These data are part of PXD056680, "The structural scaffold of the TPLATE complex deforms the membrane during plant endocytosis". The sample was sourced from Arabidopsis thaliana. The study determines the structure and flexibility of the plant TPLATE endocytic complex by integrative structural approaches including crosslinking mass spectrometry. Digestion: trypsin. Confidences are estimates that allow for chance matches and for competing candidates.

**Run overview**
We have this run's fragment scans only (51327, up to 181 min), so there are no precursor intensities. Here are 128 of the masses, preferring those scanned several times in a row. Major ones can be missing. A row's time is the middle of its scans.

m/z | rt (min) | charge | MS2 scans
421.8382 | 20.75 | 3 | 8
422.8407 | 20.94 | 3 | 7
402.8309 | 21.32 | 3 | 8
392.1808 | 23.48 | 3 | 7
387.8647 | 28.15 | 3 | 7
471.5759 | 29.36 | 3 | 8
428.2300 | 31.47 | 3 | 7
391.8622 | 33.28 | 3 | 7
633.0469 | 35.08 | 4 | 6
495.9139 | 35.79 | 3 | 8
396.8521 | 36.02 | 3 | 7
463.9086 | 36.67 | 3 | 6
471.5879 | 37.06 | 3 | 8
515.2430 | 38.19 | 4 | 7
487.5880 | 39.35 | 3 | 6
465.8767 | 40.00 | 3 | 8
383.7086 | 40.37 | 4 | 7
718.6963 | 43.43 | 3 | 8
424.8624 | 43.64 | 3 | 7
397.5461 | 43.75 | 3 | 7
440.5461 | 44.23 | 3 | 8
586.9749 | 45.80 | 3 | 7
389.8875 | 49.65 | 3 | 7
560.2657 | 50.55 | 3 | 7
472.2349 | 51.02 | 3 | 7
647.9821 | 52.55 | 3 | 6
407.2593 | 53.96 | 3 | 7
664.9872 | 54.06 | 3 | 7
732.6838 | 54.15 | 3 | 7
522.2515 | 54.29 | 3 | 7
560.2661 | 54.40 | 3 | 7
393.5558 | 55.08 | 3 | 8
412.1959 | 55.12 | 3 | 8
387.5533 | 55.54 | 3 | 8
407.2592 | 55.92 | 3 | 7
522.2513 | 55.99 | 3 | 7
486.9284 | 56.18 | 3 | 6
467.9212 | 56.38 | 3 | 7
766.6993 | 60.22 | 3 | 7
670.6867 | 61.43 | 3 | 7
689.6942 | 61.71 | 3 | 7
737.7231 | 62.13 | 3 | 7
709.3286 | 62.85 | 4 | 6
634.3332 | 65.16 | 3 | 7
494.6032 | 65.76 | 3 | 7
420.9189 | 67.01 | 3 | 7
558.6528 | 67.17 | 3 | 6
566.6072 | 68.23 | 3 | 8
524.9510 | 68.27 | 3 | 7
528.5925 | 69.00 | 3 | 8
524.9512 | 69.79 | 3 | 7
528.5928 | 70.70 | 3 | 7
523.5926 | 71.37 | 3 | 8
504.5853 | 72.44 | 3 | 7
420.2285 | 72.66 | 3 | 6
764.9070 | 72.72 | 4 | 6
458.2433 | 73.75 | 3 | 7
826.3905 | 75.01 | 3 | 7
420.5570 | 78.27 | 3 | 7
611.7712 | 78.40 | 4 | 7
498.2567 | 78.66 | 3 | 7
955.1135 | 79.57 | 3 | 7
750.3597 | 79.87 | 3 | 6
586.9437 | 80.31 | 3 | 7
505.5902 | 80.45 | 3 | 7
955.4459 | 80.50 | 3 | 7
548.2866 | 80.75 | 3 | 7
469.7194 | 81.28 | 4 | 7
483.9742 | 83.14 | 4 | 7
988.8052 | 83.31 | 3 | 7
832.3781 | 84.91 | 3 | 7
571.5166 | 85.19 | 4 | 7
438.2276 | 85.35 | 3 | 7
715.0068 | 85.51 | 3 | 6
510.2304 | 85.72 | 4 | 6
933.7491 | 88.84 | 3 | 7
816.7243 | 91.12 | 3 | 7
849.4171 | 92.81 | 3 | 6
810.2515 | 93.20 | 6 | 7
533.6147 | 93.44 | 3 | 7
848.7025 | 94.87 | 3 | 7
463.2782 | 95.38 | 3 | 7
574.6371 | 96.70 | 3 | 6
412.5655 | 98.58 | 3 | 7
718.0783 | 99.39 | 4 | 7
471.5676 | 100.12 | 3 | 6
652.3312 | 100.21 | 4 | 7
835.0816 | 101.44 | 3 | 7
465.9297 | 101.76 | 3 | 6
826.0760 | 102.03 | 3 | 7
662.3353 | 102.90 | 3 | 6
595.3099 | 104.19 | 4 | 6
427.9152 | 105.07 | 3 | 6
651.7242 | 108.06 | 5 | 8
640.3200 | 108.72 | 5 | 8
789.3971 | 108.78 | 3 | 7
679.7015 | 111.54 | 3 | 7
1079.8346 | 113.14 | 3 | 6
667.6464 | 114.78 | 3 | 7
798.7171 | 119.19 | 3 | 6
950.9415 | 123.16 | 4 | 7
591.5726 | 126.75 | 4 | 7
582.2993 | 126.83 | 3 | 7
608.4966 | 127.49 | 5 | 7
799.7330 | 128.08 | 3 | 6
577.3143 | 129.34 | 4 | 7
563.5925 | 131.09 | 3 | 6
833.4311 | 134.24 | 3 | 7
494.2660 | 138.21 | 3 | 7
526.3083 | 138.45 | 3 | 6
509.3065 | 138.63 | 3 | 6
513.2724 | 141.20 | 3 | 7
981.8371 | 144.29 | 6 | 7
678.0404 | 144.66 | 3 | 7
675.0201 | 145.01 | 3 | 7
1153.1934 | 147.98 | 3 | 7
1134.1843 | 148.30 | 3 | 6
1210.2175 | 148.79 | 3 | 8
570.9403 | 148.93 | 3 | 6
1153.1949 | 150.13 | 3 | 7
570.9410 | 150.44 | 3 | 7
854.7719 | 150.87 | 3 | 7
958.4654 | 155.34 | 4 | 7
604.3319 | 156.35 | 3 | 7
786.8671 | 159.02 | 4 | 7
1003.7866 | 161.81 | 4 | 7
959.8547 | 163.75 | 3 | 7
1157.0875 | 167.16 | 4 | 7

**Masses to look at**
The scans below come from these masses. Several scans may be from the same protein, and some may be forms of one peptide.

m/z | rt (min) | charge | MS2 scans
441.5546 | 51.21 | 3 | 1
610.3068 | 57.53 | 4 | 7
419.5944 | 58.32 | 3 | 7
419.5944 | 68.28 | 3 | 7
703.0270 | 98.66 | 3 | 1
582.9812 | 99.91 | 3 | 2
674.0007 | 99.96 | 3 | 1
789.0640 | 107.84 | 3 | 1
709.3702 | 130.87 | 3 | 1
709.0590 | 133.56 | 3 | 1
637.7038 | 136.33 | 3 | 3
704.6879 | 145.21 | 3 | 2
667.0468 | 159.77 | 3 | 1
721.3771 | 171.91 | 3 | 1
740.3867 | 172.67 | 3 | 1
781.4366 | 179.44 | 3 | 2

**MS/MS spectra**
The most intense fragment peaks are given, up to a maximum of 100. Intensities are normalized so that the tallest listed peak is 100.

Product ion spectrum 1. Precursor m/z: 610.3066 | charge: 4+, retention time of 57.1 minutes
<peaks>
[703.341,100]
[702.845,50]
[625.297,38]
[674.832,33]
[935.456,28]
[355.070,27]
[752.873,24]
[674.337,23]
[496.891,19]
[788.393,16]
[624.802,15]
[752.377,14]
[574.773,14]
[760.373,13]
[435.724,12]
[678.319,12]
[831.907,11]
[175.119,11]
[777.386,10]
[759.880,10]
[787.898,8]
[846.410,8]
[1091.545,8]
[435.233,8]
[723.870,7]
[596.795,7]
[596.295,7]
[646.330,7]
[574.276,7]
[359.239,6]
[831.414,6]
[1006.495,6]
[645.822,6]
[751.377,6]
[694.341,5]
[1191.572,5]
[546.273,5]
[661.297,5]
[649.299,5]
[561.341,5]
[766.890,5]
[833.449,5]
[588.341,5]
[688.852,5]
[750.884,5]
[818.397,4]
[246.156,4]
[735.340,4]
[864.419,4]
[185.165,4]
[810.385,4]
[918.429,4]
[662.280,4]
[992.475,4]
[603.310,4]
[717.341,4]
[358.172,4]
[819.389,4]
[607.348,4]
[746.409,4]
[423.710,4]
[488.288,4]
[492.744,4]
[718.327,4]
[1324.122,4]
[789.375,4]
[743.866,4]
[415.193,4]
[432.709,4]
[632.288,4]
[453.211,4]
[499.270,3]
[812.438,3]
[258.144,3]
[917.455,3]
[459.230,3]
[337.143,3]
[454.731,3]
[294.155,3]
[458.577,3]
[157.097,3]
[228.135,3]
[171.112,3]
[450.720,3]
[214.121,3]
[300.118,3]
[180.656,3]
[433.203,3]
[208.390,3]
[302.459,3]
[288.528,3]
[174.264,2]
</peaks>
Peak identities: no assignments
Peptide matches: unassigned

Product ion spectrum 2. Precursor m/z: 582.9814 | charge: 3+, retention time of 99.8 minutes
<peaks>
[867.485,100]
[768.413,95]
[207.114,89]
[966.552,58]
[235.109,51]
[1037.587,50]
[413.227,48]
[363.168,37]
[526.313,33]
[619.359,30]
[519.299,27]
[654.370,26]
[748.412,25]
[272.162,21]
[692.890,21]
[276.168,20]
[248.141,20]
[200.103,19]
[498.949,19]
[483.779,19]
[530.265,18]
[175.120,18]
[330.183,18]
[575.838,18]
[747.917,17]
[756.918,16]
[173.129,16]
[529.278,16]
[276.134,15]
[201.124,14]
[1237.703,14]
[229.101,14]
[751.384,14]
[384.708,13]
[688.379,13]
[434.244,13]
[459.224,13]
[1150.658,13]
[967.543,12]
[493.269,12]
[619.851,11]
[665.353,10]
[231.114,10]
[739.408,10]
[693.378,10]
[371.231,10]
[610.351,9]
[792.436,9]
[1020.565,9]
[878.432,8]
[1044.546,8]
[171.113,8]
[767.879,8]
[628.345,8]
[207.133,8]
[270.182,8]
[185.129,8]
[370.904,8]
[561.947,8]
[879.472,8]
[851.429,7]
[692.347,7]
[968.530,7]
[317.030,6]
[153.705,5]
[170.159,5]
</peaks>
Peak identities: 175.120 -> y1 +R | 276.168 -> y2 +T | 413.227 -> y3 +H | 207.114 -> y3 2+ | 526.313 -> y4 +I | 654.370 -> y5 +Q | 768.413 -> y6 +N | 384.708 -> y6 2+ | 867.485 -> y7 +V | 434.244 -> y7 2+ | 966.552 -> y8 +V | 483.779 -> y8 2+ | 1037.587 -> y9 +A | 519.299 -> y9 2+ | 1150.658 -> y10 +L | 575.838 -> y10 2+ | 1237.703 -> y11 +S | 619.359 -> y11 2+ | 692.890 -> y12 2+ +F | 756.918 -> y13 2+ +Q | 792.436 -> y14 2+ +A | 235.109 -> b2 +YA | 363.168 -> b3 +Q | 751.384 -> y6-NH3 | 1020.565 -> y9-NH3 | 610.351 -> y11-H2O 2+ | 747.917 -> y13-H2O 2+ | 748.412 -> y13-NH3 2+ | 692.347 -> b6-H2O | 171.113 -> internal AV | 173.129 -> internal SL-CO | 185.129 -> internal LA | 200.103 -> internal AQ | 201.124 -> internal SL | 248.141 -> internal QF-CO | 270.182 -> internal AVV | 272.162 -> internal SLA | 276.134 -> internal QF | 371.231 -> internal SLAV
Peptide matches:
  YAQFSLAVVNQIHTR [99%]
Source protein: Ubiquitin C-terminal hydrolase 12 (UBP12, Q9FPT1)

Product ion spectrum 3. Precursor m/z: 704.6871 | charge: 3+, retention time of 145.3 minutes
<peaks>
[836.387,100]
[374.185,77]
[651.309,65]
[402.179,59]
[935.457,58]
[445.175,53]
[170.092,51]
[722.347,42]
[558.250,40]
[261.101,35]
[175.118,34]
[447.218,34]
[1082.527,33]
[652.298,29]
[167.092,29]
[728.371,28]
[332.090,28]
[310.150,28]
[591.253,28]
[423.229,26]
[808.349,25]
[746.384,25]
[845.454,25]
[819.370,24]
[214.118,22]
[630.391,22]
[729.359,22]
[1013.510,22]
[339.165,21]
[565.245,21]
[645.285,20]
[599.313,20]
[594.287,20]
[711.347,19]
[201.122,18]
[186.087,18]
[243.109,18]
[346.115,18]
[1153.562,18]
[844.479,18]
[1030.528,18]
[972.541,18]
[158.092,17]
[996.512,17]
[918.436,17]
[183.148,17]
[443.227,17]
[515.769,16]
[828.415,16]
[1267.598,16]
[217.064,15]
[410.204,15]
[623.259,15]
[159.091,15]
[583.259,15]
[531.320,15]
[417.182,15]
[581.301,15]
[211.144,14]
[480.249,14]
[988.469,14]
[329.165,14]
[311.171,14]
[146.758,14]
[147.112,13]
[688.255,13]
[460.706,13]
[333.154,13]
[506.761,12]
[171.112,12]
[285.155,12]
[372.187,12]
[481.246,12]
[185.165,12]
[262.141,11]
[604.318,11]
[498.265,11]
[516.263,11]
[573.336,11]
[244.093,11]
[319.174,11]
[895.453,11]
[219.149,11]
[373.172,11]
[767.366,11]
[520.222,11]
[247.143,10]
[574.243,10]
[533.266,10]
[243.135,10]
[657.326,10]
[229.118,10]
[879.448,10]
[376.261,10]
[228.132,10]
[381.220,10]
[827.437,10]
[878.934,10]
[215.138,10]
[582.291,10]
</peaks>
Peak identities: 147.112 -> y1 +K | 262.141 -> y2 +D | 447.218 -> y4 +GQ | 594.287 -> y5 +F | 651.309 -> y6 +G | 722.347 -> y7 +A | 836.387 -> y8 +N | 935.457 -> y9 +V | 1082.527 -> y10 +F | 1153.562 -> y11 +A | 1267.598 -> y12 +N | 878.934 -> y17 2+ | 243.109 -> b2 +QN | 498.265 -> b5 +LAA | 599.313 -> b6 +T | 746.384 -> b7 +F | 845.454 -> b8 +V | 1030.528 -> b10 +NA | 372.187 -> y3-H2O | 373.172 -> y3-NH3 | 819.370 -> y8-NH3 | 918.436 -> y9-NH3 | 339.165 -> b3-NH3 | 410.204 -> b4-NH3 | 581.301 -> b6-H2O | 582.291 -> b6-NH3 | 728.371 -> b7-H2O | 729.359 -> b7-NH3 | 827.437 -> b8-H2O | 828.415 -> b8-NH3 | 1013.510 -> b10-NH3 | 285.155 -> internal VNA | 333.154 -> internal NAF
Peptide matches:
  QNLAATFVNAFVNAGFGQDK [99%]
Source protein: 26S proteasome non-ATPase regulatory subunit 2 homolog A (RPN1A, Q9SIV2)

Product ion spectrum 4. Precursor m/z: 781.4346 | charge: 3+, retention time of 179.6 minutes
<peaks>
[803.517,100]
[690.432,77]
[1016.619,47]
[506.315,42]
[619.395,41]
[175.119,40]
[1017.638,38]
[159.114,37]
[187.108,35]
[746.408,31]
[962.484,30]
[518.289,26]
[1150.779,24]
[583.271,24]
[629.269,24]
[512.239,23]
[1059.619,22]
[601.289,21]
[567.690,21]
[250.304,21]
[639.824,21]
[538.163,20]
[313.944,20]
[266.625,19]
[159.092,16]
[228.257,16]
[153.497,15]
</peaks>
Peak identities: 175.119 -> y1 +R | 506.315 -> y4 +FIA | 619.395 -> y5 +L | 690.432 -> y6 +A | 803.517 -> y7 +L | 1016.619 -> y9 +NV | 187.108 -> b2 +SV | 601.289 -> b6 | 512.239 -> b5-H2O | 583.271 -> b6-H2O | 159.114 -> a2
Peptide matches:
  SVDDLAVDILDAVNVLALFIAR [90%]
Source protein: MA3 DOMAIN-CONTAINING TRANSLATION REGULATORY FACTOR 1 (MRF1, Q94BR1)

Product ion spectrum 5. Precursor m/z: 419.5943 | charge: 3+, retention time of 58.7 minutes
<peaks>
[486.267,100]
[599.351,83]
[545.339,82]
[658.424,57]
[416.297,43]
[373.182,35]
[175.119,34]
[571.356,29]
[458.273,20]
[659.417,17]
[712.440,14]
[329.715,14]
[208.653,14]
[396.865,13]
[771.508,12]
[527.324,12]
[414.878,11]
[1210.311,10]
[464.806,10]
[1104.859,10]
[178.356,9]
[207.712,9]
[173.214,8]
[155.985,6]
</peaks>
Peak identities: 175.119 -> y1 +R | 545.339 -> y5 | 658.424 -> y6 +L | 329.715 -> y6 2+ | 599.351 -> b6 | 712.440 -> b7 +L | 527.324 -> y5-H2O | 571.356 -> a6
Peptide matches:
  VKSNAVLAVSLR [80%]
Source protein: Auxin transport protein BIG (BIG, Q9SRU2), if the peptide is right

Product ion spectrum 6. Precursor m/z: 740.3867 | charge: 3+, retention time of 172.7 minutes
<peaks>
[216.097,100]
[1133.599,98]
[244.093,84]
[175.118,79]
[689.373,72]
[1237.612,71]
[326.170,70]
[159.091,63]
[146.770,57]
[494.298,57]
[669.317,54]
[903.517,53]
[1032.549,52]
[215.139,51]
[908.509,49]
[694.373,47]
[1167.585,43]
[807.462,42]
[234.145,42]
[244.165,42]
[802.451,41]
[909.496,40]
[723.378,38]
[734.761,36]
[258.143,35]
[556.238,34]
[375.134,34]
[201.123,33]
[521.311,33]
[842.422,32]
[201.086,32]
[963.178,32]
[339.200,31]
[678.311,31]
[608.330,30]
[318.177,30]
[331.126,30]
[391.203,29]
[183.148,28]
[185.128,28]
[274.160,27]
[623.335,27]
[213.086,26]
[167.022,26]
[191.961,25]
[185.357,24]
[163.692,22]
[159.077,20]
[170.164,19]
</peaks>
Peak identities: 234.145 -> y2 +SK | 494.298 -> y4 +FL | 623.335 -> y5 +E | 694.373 -> y6 +A | 807.462 -> y7 +L | 908.509 -> y8 +T | 1237.612 -> y11 +AEE | 244.093 -> b2 +[+57.0215]-DA | 331.126 -> b3 +S | 556.238 -> b6 +PAG | 669.317 -> b7 +L | 216.097 -> a2 | 339.200 -> internal PAGL
Peptide matches:
  [+57.0215]-DASPAGLLSIAEETLAEFLSK [65%]
  D[+57.0215]ASPAGLLSIAEETLAEFLSK [10%]
The site of the modification is ambiguous.
Source protein: Homeobox-leucine zipper protein ATHB-15 (ATHB-15, Q9ZU11), if the peptide is right

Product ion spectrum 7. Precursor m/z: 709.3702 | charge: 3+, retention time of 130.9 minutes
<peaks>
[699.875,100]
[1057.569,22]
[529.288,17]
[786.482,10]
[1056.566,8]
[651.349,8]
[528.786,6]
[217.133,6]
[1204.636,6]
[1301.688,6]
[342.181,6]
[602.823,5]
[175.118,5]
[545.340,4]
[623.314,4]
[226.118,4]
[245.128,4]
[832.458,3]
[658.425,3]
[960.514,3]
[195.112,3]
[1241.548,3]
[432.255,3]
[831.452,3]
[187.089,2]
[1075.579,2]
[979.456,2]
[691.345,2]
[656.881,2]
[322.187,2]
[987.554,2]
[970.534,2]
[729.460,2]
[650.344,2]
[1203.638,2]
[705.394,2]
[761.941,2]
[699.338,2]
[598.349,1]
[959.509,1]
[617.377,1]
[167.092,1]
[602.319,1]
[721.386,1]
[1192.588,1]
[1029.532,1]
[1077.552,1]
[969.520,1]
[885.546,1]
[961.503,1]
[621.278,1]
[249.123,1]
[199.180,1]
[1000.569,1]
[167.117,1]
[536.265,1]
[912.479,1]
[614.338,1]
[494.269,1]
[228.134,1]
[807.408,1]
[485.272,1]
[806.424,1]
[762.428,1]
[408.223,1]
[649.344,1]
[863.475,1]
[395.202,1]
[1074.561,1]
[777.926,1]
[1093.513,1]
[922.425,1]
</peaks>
Peak identities: 175.118 -> y1 +R | 432.255 -> y4 +SVA | 545.340 -> y5 +L | 658.425 -> y6 +I | 729.460 -> y7 +A | 786.482 -> y8 +G | 885.546 -> y9 +V | 1000.569 -> y10 +D | 395.202 -> b3 +SIH[+57.0215] | 494.269 -> b4 +V | 623.314 -> b5 +E | 807.408 -> b7 +PS | 922.425 -> b8 +D | 979.456 -> b9 +G | 1241.548 -> b11 +FD | 621.278 -> b11 2+ | 1301.688 -> y13-H2O | 651.349 -> y13-H2O 2+
Peptide matches:
  SIH[+57.0215]VEPSDGFDVGAILSVAR [40%]
  [+57.0215]-SIHVEPSDGFDVGAILSVAR [30%]
The site of the modification is ambiguous.
Source protein: Protein VAC14 homolog (VAC14, Q9ZU97), if the peptide is right

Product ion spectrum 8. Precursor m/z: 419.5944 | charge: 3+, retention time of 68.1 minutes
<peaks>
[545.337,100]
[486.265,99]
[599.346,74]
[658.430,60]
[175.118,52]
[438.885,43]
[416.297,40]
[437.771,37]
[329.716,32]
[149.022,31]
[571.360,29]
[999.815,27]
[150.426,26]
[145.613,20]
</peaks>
Peak identities: 175.118 -> y1 +R | 545.337 -> y5 | 658.430 -> y6 +L | 329.716 -> y6 2+ | 599.346 -> b6
Peptide matches:
  VKSNAVLAVSLR [80%]
Source protein: Auxin transport protein BIG (BIG, Q9SRU2), if the peptide is right

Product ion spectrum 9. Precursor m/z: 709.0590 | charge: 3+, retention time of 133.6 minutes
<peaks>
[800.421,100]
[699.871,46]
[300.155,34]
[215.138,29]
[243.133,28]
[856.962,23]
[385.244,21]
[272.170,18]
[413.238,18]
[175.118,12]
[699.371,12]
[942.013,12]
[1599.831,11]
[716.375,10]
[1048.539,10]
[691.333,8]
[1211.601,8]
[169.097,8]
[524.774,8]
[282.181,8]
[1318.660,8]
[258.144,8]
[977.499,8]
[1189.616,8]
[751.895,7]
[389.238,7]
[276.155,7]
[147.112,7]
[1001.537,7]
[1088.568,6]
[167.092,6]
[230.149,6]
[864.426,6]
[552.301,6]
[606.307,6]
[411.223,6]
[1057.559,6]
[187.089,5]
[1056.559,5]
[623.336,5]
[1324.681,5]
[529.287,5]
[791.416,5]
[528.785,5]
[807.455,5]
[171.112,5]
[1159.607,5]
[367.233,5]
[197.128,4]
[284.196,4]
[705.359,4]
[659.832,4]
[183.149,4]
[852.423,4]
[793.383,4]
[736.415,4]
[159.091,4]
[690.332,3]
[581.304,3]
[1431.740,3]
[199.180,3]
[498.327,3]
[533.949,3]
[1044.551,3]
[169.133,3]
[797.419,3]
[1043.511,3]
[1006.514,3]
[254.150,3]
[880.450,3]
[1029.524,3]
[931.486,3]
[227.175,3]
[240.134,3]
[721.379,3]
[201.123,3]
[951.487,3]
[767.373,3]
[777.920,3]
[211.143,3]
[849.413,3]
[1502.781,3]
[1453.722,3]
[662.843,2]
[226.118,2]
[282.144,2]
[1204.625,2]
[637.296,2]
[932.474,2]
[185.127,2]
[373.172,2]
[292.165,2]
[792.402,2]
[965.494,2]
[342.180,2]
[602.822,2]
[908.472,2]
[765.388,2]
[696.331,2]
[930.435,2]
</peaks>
Peak identities: 147.112 -> y1 +K | 276.155 -> y2 +E | 389.238 -> y3 +L | 552.301 -> y4 +Y | 623.336 -> y5 +A | 736.415 -> y6 +L | 807.455 -> y7 +A | 1001.537 -> y8 +H[+57.0215] | 1088.568 -> y9 +S | 1189.616 -> y10 +T | 1318.660 -> y11 +E | 659.832 -> y11 2+ | 1431.740 -> y12 +L | 716.375 -> y12 2+ | 1502.781 -> y13 +A | 751.895 -> y13 2+ | 1599.831 -> y14 +P | 800.421 -> y14 2+ | 856.962 -> y15 2+ +I | 942.013 -> y17 2+ +GI | 243.133 -> b2 +LE | 300.155 -> b3 +G | 413.238 -> b4 +I | 258.144 -> y2-H2O | 606.307 -> y5-NH3 | 791.416 -> y14-H2O 2+ | 282.144 -> b3-H2O | 215.138 -> a2 | 385.244 -> a4 | 169.097 -> internal PA | 171.112 -> internal GI | 183.149 -> internal IP-CO | 185.127 -> internal AL | 199.180 -> internal II-CO | 211.143 -> internal IP | 227.175 -> internal II | 282.181 -> internal IPA | 284.196 -> internal GII | 411.223 -> internal PALE
Peptide matches:
  LEGIIPALETSH[+57.0215]ALAYLEK [90%]
Source protein: Tryptophan synthase beta chain 1, chloroplastic (TSB1, P14671)

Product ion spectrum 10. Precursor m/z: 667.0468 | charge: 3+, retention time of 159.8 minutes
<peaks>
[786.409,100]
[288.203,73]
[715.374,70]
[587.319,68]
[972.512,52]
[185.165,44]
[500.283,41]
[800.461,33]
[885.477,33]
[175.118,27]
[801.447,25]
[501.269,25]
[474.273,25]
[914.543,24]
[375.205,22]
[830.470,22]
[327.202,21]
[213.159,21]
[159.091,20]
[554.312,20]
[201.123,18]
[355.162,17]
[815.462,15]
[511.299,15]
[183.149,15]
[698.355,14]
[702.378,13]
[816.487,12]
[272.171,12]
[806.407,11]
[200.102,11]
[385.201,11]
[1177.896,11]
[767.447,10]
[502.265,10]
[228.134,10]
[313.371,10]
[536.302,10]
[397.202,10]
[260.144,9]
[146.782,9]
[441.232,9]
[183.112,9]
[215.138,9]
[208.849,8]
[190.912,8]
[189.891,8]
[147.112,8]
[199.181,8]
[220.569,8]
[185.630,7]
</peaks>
Peak identities: 175.118 -> y1 +R | 288.203 -> y2 +L | 500.283 -> y4 +PD | 587.319 -> y5 +S | 715.374 -> y6 +Q | 786.409 -> y7 +A | 885.477 -> y8 +V | 972.512 -> y9 +S | 213.159 -> b2 +VL | 327.202 -> b3 +N | 474.273 -> b4 +F | 801.447 -> b7 +LVD | 914.543 -> b8 +L | 698.355 -> y6-NH3 | 385.201 -> y7-NH3 2+ | 185.165 -> a2 | 183.112 -> internal LS-H2O | 200.102 -> internal AQ | 201.123 -> internal LS | 228.134 -> internal LN | 375.205 -> internal LNF
Peptide matches:
  VLNFLVDLLSVAQSPDLR [99%]
Source protein: Auxin transport protein BIG (BIG, Q9SRU2)

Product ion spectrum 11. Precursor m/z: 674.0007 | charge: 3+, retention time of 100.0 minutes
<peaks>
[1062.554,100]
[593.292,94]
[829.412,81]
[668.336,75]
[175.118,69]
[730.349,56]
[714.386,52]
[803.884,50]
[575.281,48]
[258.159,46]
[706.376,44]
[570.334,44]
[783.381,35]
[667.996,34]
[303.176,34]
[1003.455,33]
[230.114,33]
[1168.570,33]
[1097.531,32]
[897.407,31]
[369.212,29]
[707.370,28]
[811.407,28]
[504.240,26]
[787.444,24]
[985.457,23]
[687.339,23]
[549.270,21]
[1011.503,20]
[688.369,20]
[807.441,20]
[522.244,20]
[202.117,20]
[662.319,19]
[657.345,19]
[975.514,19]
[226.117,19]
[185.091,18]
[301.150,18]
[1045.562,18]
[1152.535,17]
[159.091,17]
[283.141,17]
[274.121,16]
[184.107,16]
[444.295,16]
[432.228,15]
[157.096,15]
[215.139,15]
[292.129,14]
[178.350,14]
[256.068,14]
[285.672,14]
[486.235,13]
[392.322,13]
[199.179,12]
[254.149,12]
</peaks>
Peak identities: 175.118 -> y1 +R | 303.176 -> y2 +Q | 432.228 -> y3 +E | 668.336 -> y5 +HV | 783.381 -> y6 +D | 897.407 -> y7 +N | 1097.531 -> y9 +SL | 549.270 -> y9 2+ | 1168.570 -> y10 +A | 730.349 -> y13 2+ +SGF | 803.884 -> y14 2+ +F | 230.114 -> b2 +QT | 301.150 -> b3 +A | 283.141 -> b3-H2O | 687.339 -> b7-H2O | 202.117 -> a2 | 667.996 -> precursor-H2O 3+ | 274.121 -> internal FSG-H2O | 292.129 -> internal FSG
Peptide matches:
  QTAIFSGFASLNDHVEQR [99%]
Source protein: Mediator of RNA polymerase II transcription subunit 22a (MED22A, Q9SA42) (or a close relative)

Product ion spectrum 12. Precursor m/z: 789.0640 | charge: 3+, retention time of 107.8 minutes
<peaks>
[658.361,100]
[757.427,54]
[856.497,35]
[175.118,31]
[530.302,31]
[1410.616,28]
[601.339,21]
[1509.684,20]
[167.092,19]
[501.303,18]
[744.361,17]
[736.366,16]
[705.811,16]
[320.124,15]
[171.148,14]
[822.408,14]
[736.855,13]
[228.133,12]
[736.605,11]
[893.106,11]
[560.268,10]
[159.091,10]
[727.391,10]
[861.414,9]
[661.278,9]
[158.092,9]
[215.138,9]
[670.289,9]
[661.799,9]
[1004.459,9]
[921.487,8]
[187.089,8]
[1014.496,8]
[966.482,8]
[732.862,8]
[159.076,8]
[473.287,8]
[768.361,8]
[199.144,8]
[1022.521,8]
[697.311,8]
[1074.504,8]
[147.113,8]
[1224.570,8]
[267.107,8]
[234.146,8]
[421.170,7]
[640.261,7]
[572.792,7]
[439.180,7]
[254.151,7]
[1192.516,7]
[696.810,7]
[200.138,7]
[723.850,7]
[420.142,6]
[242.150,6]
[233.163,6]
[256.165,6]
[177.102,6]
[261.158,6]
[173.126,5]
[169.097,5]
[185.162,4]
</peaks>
Peak identities: 175.118 -> y1 +R | 473.287 -> y5 | 530.302 -> y6 +G | 601.339 -> y7 +A | 658.361 -> y8 +G | 757.427 -> y9 +V | 856.497 -> y10 +V | 439.180 -> b4 | 670.289 -> b11 2+ | 1410.616 -> b12 +A | 705.811 -> b12 2+ | 1509.684 -> b13 +V | 158.092 -> y1-NH3 | 320.124 -> b3-H2O | 421.170 -> b4-H2O | 661.278 -> b11-H2O 2+ | 696.810 -> b12-H2O 2+ | 171.148 -> internal VV-CO | 199.144 -> internal VV | 215.138 -> internal TI | 228.133 -> internal VGA | 242.150 -> internal AGL | 256.165 -> internal VVG | 697.311 -> b12-H2O 2+ isotope
Peptide matches:
  SSYTIVDH[+57.0215]TYDAVVVGAGGAGLR [35%]
  SSYTIVDHTYD[+57.0215]AVVVGAGGAGLR [30%]
The site of the modification is ambiguous.
Source protein: Succinate dehydrogenase [ubiquinone] flavoprotein subunit 1, mitochondrial (SDH1-1, O82663) (or a close relative), if the peptide is right

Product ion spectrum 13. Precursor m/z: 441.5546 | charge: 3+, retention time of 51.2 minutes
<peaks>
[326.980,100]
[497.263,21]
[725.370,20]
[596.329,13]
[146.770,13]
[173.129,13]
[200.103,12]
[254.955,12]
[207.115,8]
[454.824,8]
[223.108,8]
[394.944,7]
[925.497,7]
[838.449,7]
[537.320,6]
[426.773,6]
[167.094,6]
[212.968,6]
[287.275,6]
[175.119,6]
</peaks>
Peak identities: 175.119 -> y1 +R | 497.263 -> y5 | 596.329 -> y6 +V | 725.370 -> y7 +E | 838.449 -> y8 +L | 925.497 -> y9 +S | 207.115 -> a2
Peptide matches:
  FSYSLEVGAHGR [98%]
Source protein: E3 ubiquitin-protein ligase SINAT2 (SINAT2, Q9M2P4)

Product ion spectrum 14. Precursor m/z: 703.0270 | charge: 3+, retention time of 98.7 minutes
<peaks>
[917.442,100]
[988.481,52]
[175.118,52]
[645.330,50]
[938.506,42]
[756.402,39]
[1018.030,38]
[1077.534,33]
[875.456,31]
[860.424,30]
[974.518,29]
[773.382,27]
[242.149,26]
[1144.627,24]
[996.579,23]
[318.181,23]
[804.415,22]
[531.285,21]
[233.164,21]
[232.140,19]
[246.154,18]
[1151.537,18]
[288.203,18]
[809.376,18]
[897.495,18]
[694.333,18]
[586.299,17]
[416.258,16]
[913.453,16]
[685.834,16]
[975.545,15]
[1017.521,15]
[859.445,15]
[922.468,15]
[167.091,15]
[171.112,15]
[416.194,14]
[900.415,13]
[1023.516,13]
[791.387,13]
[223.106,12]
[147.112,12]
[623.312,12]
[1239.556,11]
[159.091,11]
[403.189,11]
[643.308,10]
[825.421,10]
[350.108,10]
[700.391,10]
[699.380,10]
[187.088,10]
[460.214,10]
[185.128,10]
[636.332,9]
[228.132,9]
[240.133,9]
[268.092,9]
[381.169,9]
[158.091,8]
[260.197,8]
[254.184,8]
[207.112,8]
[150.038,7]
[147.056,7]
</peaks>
Peak identities: no assignments
Peptide matches: not identified

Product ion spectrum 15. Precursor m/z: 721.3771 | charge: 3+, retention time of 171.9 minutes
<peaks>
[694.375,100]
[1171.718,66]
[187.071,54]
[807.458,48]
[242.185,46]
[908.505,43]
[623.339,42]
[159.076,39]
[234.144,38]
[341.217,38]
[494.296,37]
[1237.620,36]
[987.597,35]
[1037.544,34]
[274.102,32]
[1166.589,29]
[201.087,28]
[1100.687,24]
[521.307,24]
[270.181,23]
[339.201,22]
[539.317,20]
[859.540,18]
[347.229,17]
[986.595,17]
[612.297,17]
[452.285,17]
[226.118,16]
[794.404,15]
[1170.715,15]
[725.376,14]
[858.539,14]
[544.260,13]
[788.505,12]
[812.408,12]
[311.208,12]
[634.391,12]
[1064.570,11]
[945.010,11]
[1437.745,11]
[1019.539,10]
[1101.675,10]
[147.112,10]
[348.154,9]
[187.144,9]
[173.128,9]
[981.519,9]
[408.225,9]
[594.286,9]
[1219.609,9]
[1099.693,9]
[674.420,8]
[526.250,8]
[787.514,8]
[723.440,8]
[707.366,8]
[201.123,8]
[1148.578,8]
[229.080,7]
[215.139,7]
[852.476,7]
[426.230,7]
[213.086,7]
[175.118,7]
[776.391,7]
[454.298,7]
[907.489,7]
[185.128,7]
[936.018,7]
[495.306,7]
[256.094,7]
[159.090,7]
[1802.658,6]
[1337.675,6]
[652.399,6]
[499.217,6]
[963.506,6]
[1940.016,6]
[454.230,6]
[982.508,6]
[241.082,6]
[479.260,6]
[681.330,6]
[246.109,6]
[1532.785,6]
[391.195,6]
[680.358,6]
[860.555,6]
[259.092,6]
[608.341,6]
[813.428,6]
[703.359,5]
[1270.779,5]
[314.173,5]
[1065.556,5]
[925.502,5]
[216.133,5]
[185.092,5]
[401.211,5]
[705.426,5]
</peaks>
Peak identities: 147.112 -> y1 +K | 234.144 -> y2 +S | 347.229 -> y3 +L | 494.296 -> y4 +F | 623.339 -> y5 +E | 694.375 -> y6 +A | 807.458 -> y7 +L | 908.505 -> y8 +T | 1037.544 -> y9 +E | 1166.589 -> y10 +E | 1237.620 -> y11 +A | 1437.745 -> y13 +SI | 945.010 -> y18 2+ | 187.071 -> b2 +DA | 274.102 -> b3 +S | 499.217 -> b6 +PAG | 612.297 -> b7 +L | 725.376 -> b8 +L | 812.408 -> b9 +S | 925.502 -> b10 +I | 216.133 -> y2-H2O | 1019.539 -> y9-H2O | 1148.578 -> y10-H2O | 1219.609 -> y11-H2O | 936.018 -> y18-H2O 2+ | 256.094 -> b3-H2O | 594.286 -> b7-H2O | 707.366 -> b8-H2O | 794.404 -> b9-H2O | 907.489 -> b10-H2O | 159.076 -> a2 | 246.109 -> a3 | 173.128 -> internal LS-CO | 185.092 -> internal SP | 185.128 -> internal IA | 187.144 -> internal TL-CO | 201.087 -> internal AE | 201.123 -> internal LS | 215.139 -> internal TL | 226.118 -> internal PAG | 241.082 -> internal EE-H2O | 259.092 -> internal EE | 314.173 -> internal IAE | 339.201 -> internal PAGL | 348.154 -> internal AEF | 452.285 -> internal PAGLL | 539.317 -> internal PAGLLS
Peptide matches:
  DASPAGLLSIAEETLAEFLSK [99%]
Source protein: Homeobox-leucine zipper protein ATHB-15 (ATHB-15, Q9ZU11)

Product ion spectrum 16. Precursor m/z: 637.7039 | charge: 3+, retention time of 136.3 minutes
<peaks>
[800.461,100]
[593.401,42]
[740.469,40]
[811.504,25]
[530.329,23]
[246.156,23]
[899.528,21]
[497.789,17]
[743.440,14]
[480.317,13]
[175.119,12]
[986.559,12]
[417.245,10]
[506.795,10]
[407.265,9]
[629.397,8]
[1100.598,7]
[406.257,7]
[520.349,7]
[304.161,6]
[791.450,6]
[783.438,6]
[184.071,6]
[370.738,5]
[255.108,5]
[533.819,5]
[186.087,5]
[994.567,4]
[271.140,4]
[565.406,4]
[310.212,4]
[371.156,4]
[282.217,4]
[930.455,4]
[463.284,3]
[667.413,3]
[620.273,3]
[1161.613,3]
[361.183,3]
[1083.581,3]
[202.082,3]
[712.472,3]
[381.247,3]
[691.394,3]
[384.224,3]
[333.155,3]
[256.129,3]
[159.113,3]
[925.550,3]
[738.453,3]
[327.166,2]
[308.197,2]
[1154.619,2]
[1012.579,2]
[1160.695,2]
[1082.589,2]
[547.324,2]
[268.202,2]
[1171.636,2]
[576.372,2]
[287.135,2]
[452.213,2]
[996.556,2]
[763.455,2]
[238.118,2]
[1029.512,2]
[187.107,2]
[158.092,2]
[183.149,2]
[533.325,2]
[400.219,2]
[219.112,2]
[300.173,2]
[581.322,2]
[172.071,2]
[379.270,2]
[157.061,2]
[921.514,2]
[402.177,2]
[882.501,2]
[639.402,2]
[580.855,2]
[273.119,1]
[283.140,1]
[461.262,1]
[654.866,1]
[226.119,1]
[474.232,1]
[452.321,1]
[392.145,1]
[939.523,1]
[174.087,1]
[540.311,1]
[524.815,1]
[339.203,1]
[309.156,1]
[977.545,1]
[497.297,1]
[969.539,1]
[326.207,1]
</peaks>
Peak identities: 175.119 -> y1 +R | 304.161 -> y2 +E | 417.245 -> y3 +I | 530.329 -> y4 +L | 629.397 -> y5 +V | 743.440 -> y6 +N | 800.461 -> y7 +G | 899.528 -> y8 +V | 986.559 -> y9 +S | 1100.598 -> y10 +N | 1171.636 -> y11 +A | 740.469 -> b7 | 811.504 -> b8 +A | 925.550 -> b9 +N | 1012.579 -> b10 +S | 158.092 -> y1-NH3 | 287.135 -> y2-NH3 | 400.219 -> y3-NH3 | 783.438 -> y7-NH3 | 882.501 -> y8-NH3 | 969.539 -> y9-NH3 | 1082.589 -> y10-H2O | 1083.581 -> y10-NH3 | 1154.619 -> y11-NH3 | 994.567 -> b10-H2O | 712.472 -> a7 | 159.113 -> internal SV-CO | 172.071 -> internal GN | 174.087 -> internal NS-CO | 184.071 -> internal NS-H2O | 186.087 -> internal AN | 187.107 -> internal SV | 202.082 -> internal NS | 255.108 -> internal ANS-H2O | 271.140 -> internal VGN | 273.119 -> internal ANS | 384.224 -> internal GNVL
Peptide matches:
  MILAVLVANSVGNVLIER [75%]

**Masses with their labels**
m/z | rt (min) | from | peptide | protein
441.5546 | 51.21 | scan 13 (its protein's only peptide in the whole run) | FSYSLEVGAHGR | SINAT2 (rests on one peptide)
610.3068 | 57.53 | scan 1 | not assigned | -
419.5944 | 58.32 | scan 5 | VKSNAVLAVSLR (uncertain) | BIG, if the peptide is right
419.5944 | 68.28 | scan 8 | VKSNAVLAVSLR (uncertain) | BIG, if the peptide is right
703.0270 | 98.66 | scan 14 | not assigned | -
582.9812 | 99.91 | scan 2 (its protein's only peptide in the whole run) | YAQFSLAVVNQIHTR | UBP12 (rests on one peptide)
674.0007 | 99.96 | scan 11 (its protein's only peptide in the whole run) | QTAIFSGFASLNDHVEQR | MED22A (or a close relative) (rests on one peptide)
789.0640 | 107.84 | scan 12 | SSYTIVDH[+57.0215]TYDAVVVGAGGAGLR (only a guess) | SDH1-1 (or a close relative), if the peptide is right
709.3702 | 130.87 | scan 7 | SIH[+57.0215]VEPSDGFDVGAILSVAR (only a guess) | VAC14, if the peptide is right
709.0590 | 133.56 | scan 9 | LEGIIPALETSH[+57.0215]ALAYLEK | TSB1
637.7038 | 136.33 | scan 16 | MILAVLVANSVGNVLIER (uncertain) | -
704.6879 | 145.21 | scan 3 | QNLAATFVNAFVNAGFGQDK | RPN1A
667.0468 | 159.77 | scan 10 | VLNFLVDLLSVAQSPDLR | BIG
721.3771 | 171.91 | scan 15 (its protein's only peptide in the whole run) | DASPAGLLSIAEETLAEFLSK | ATHB-15 (rests on one peptide)
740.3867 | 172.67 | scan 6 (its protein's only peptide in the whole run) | [+57.0215]-DASPAGLLSIAEETLAEFLSK (uncertain) | ATHB-15, if the peptide is right (rests on one peptide)
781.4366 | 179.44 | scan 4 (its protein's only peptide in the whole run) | SVDDLAVDILDAVNVLALFIAR | MRF1 (rests on one peptide)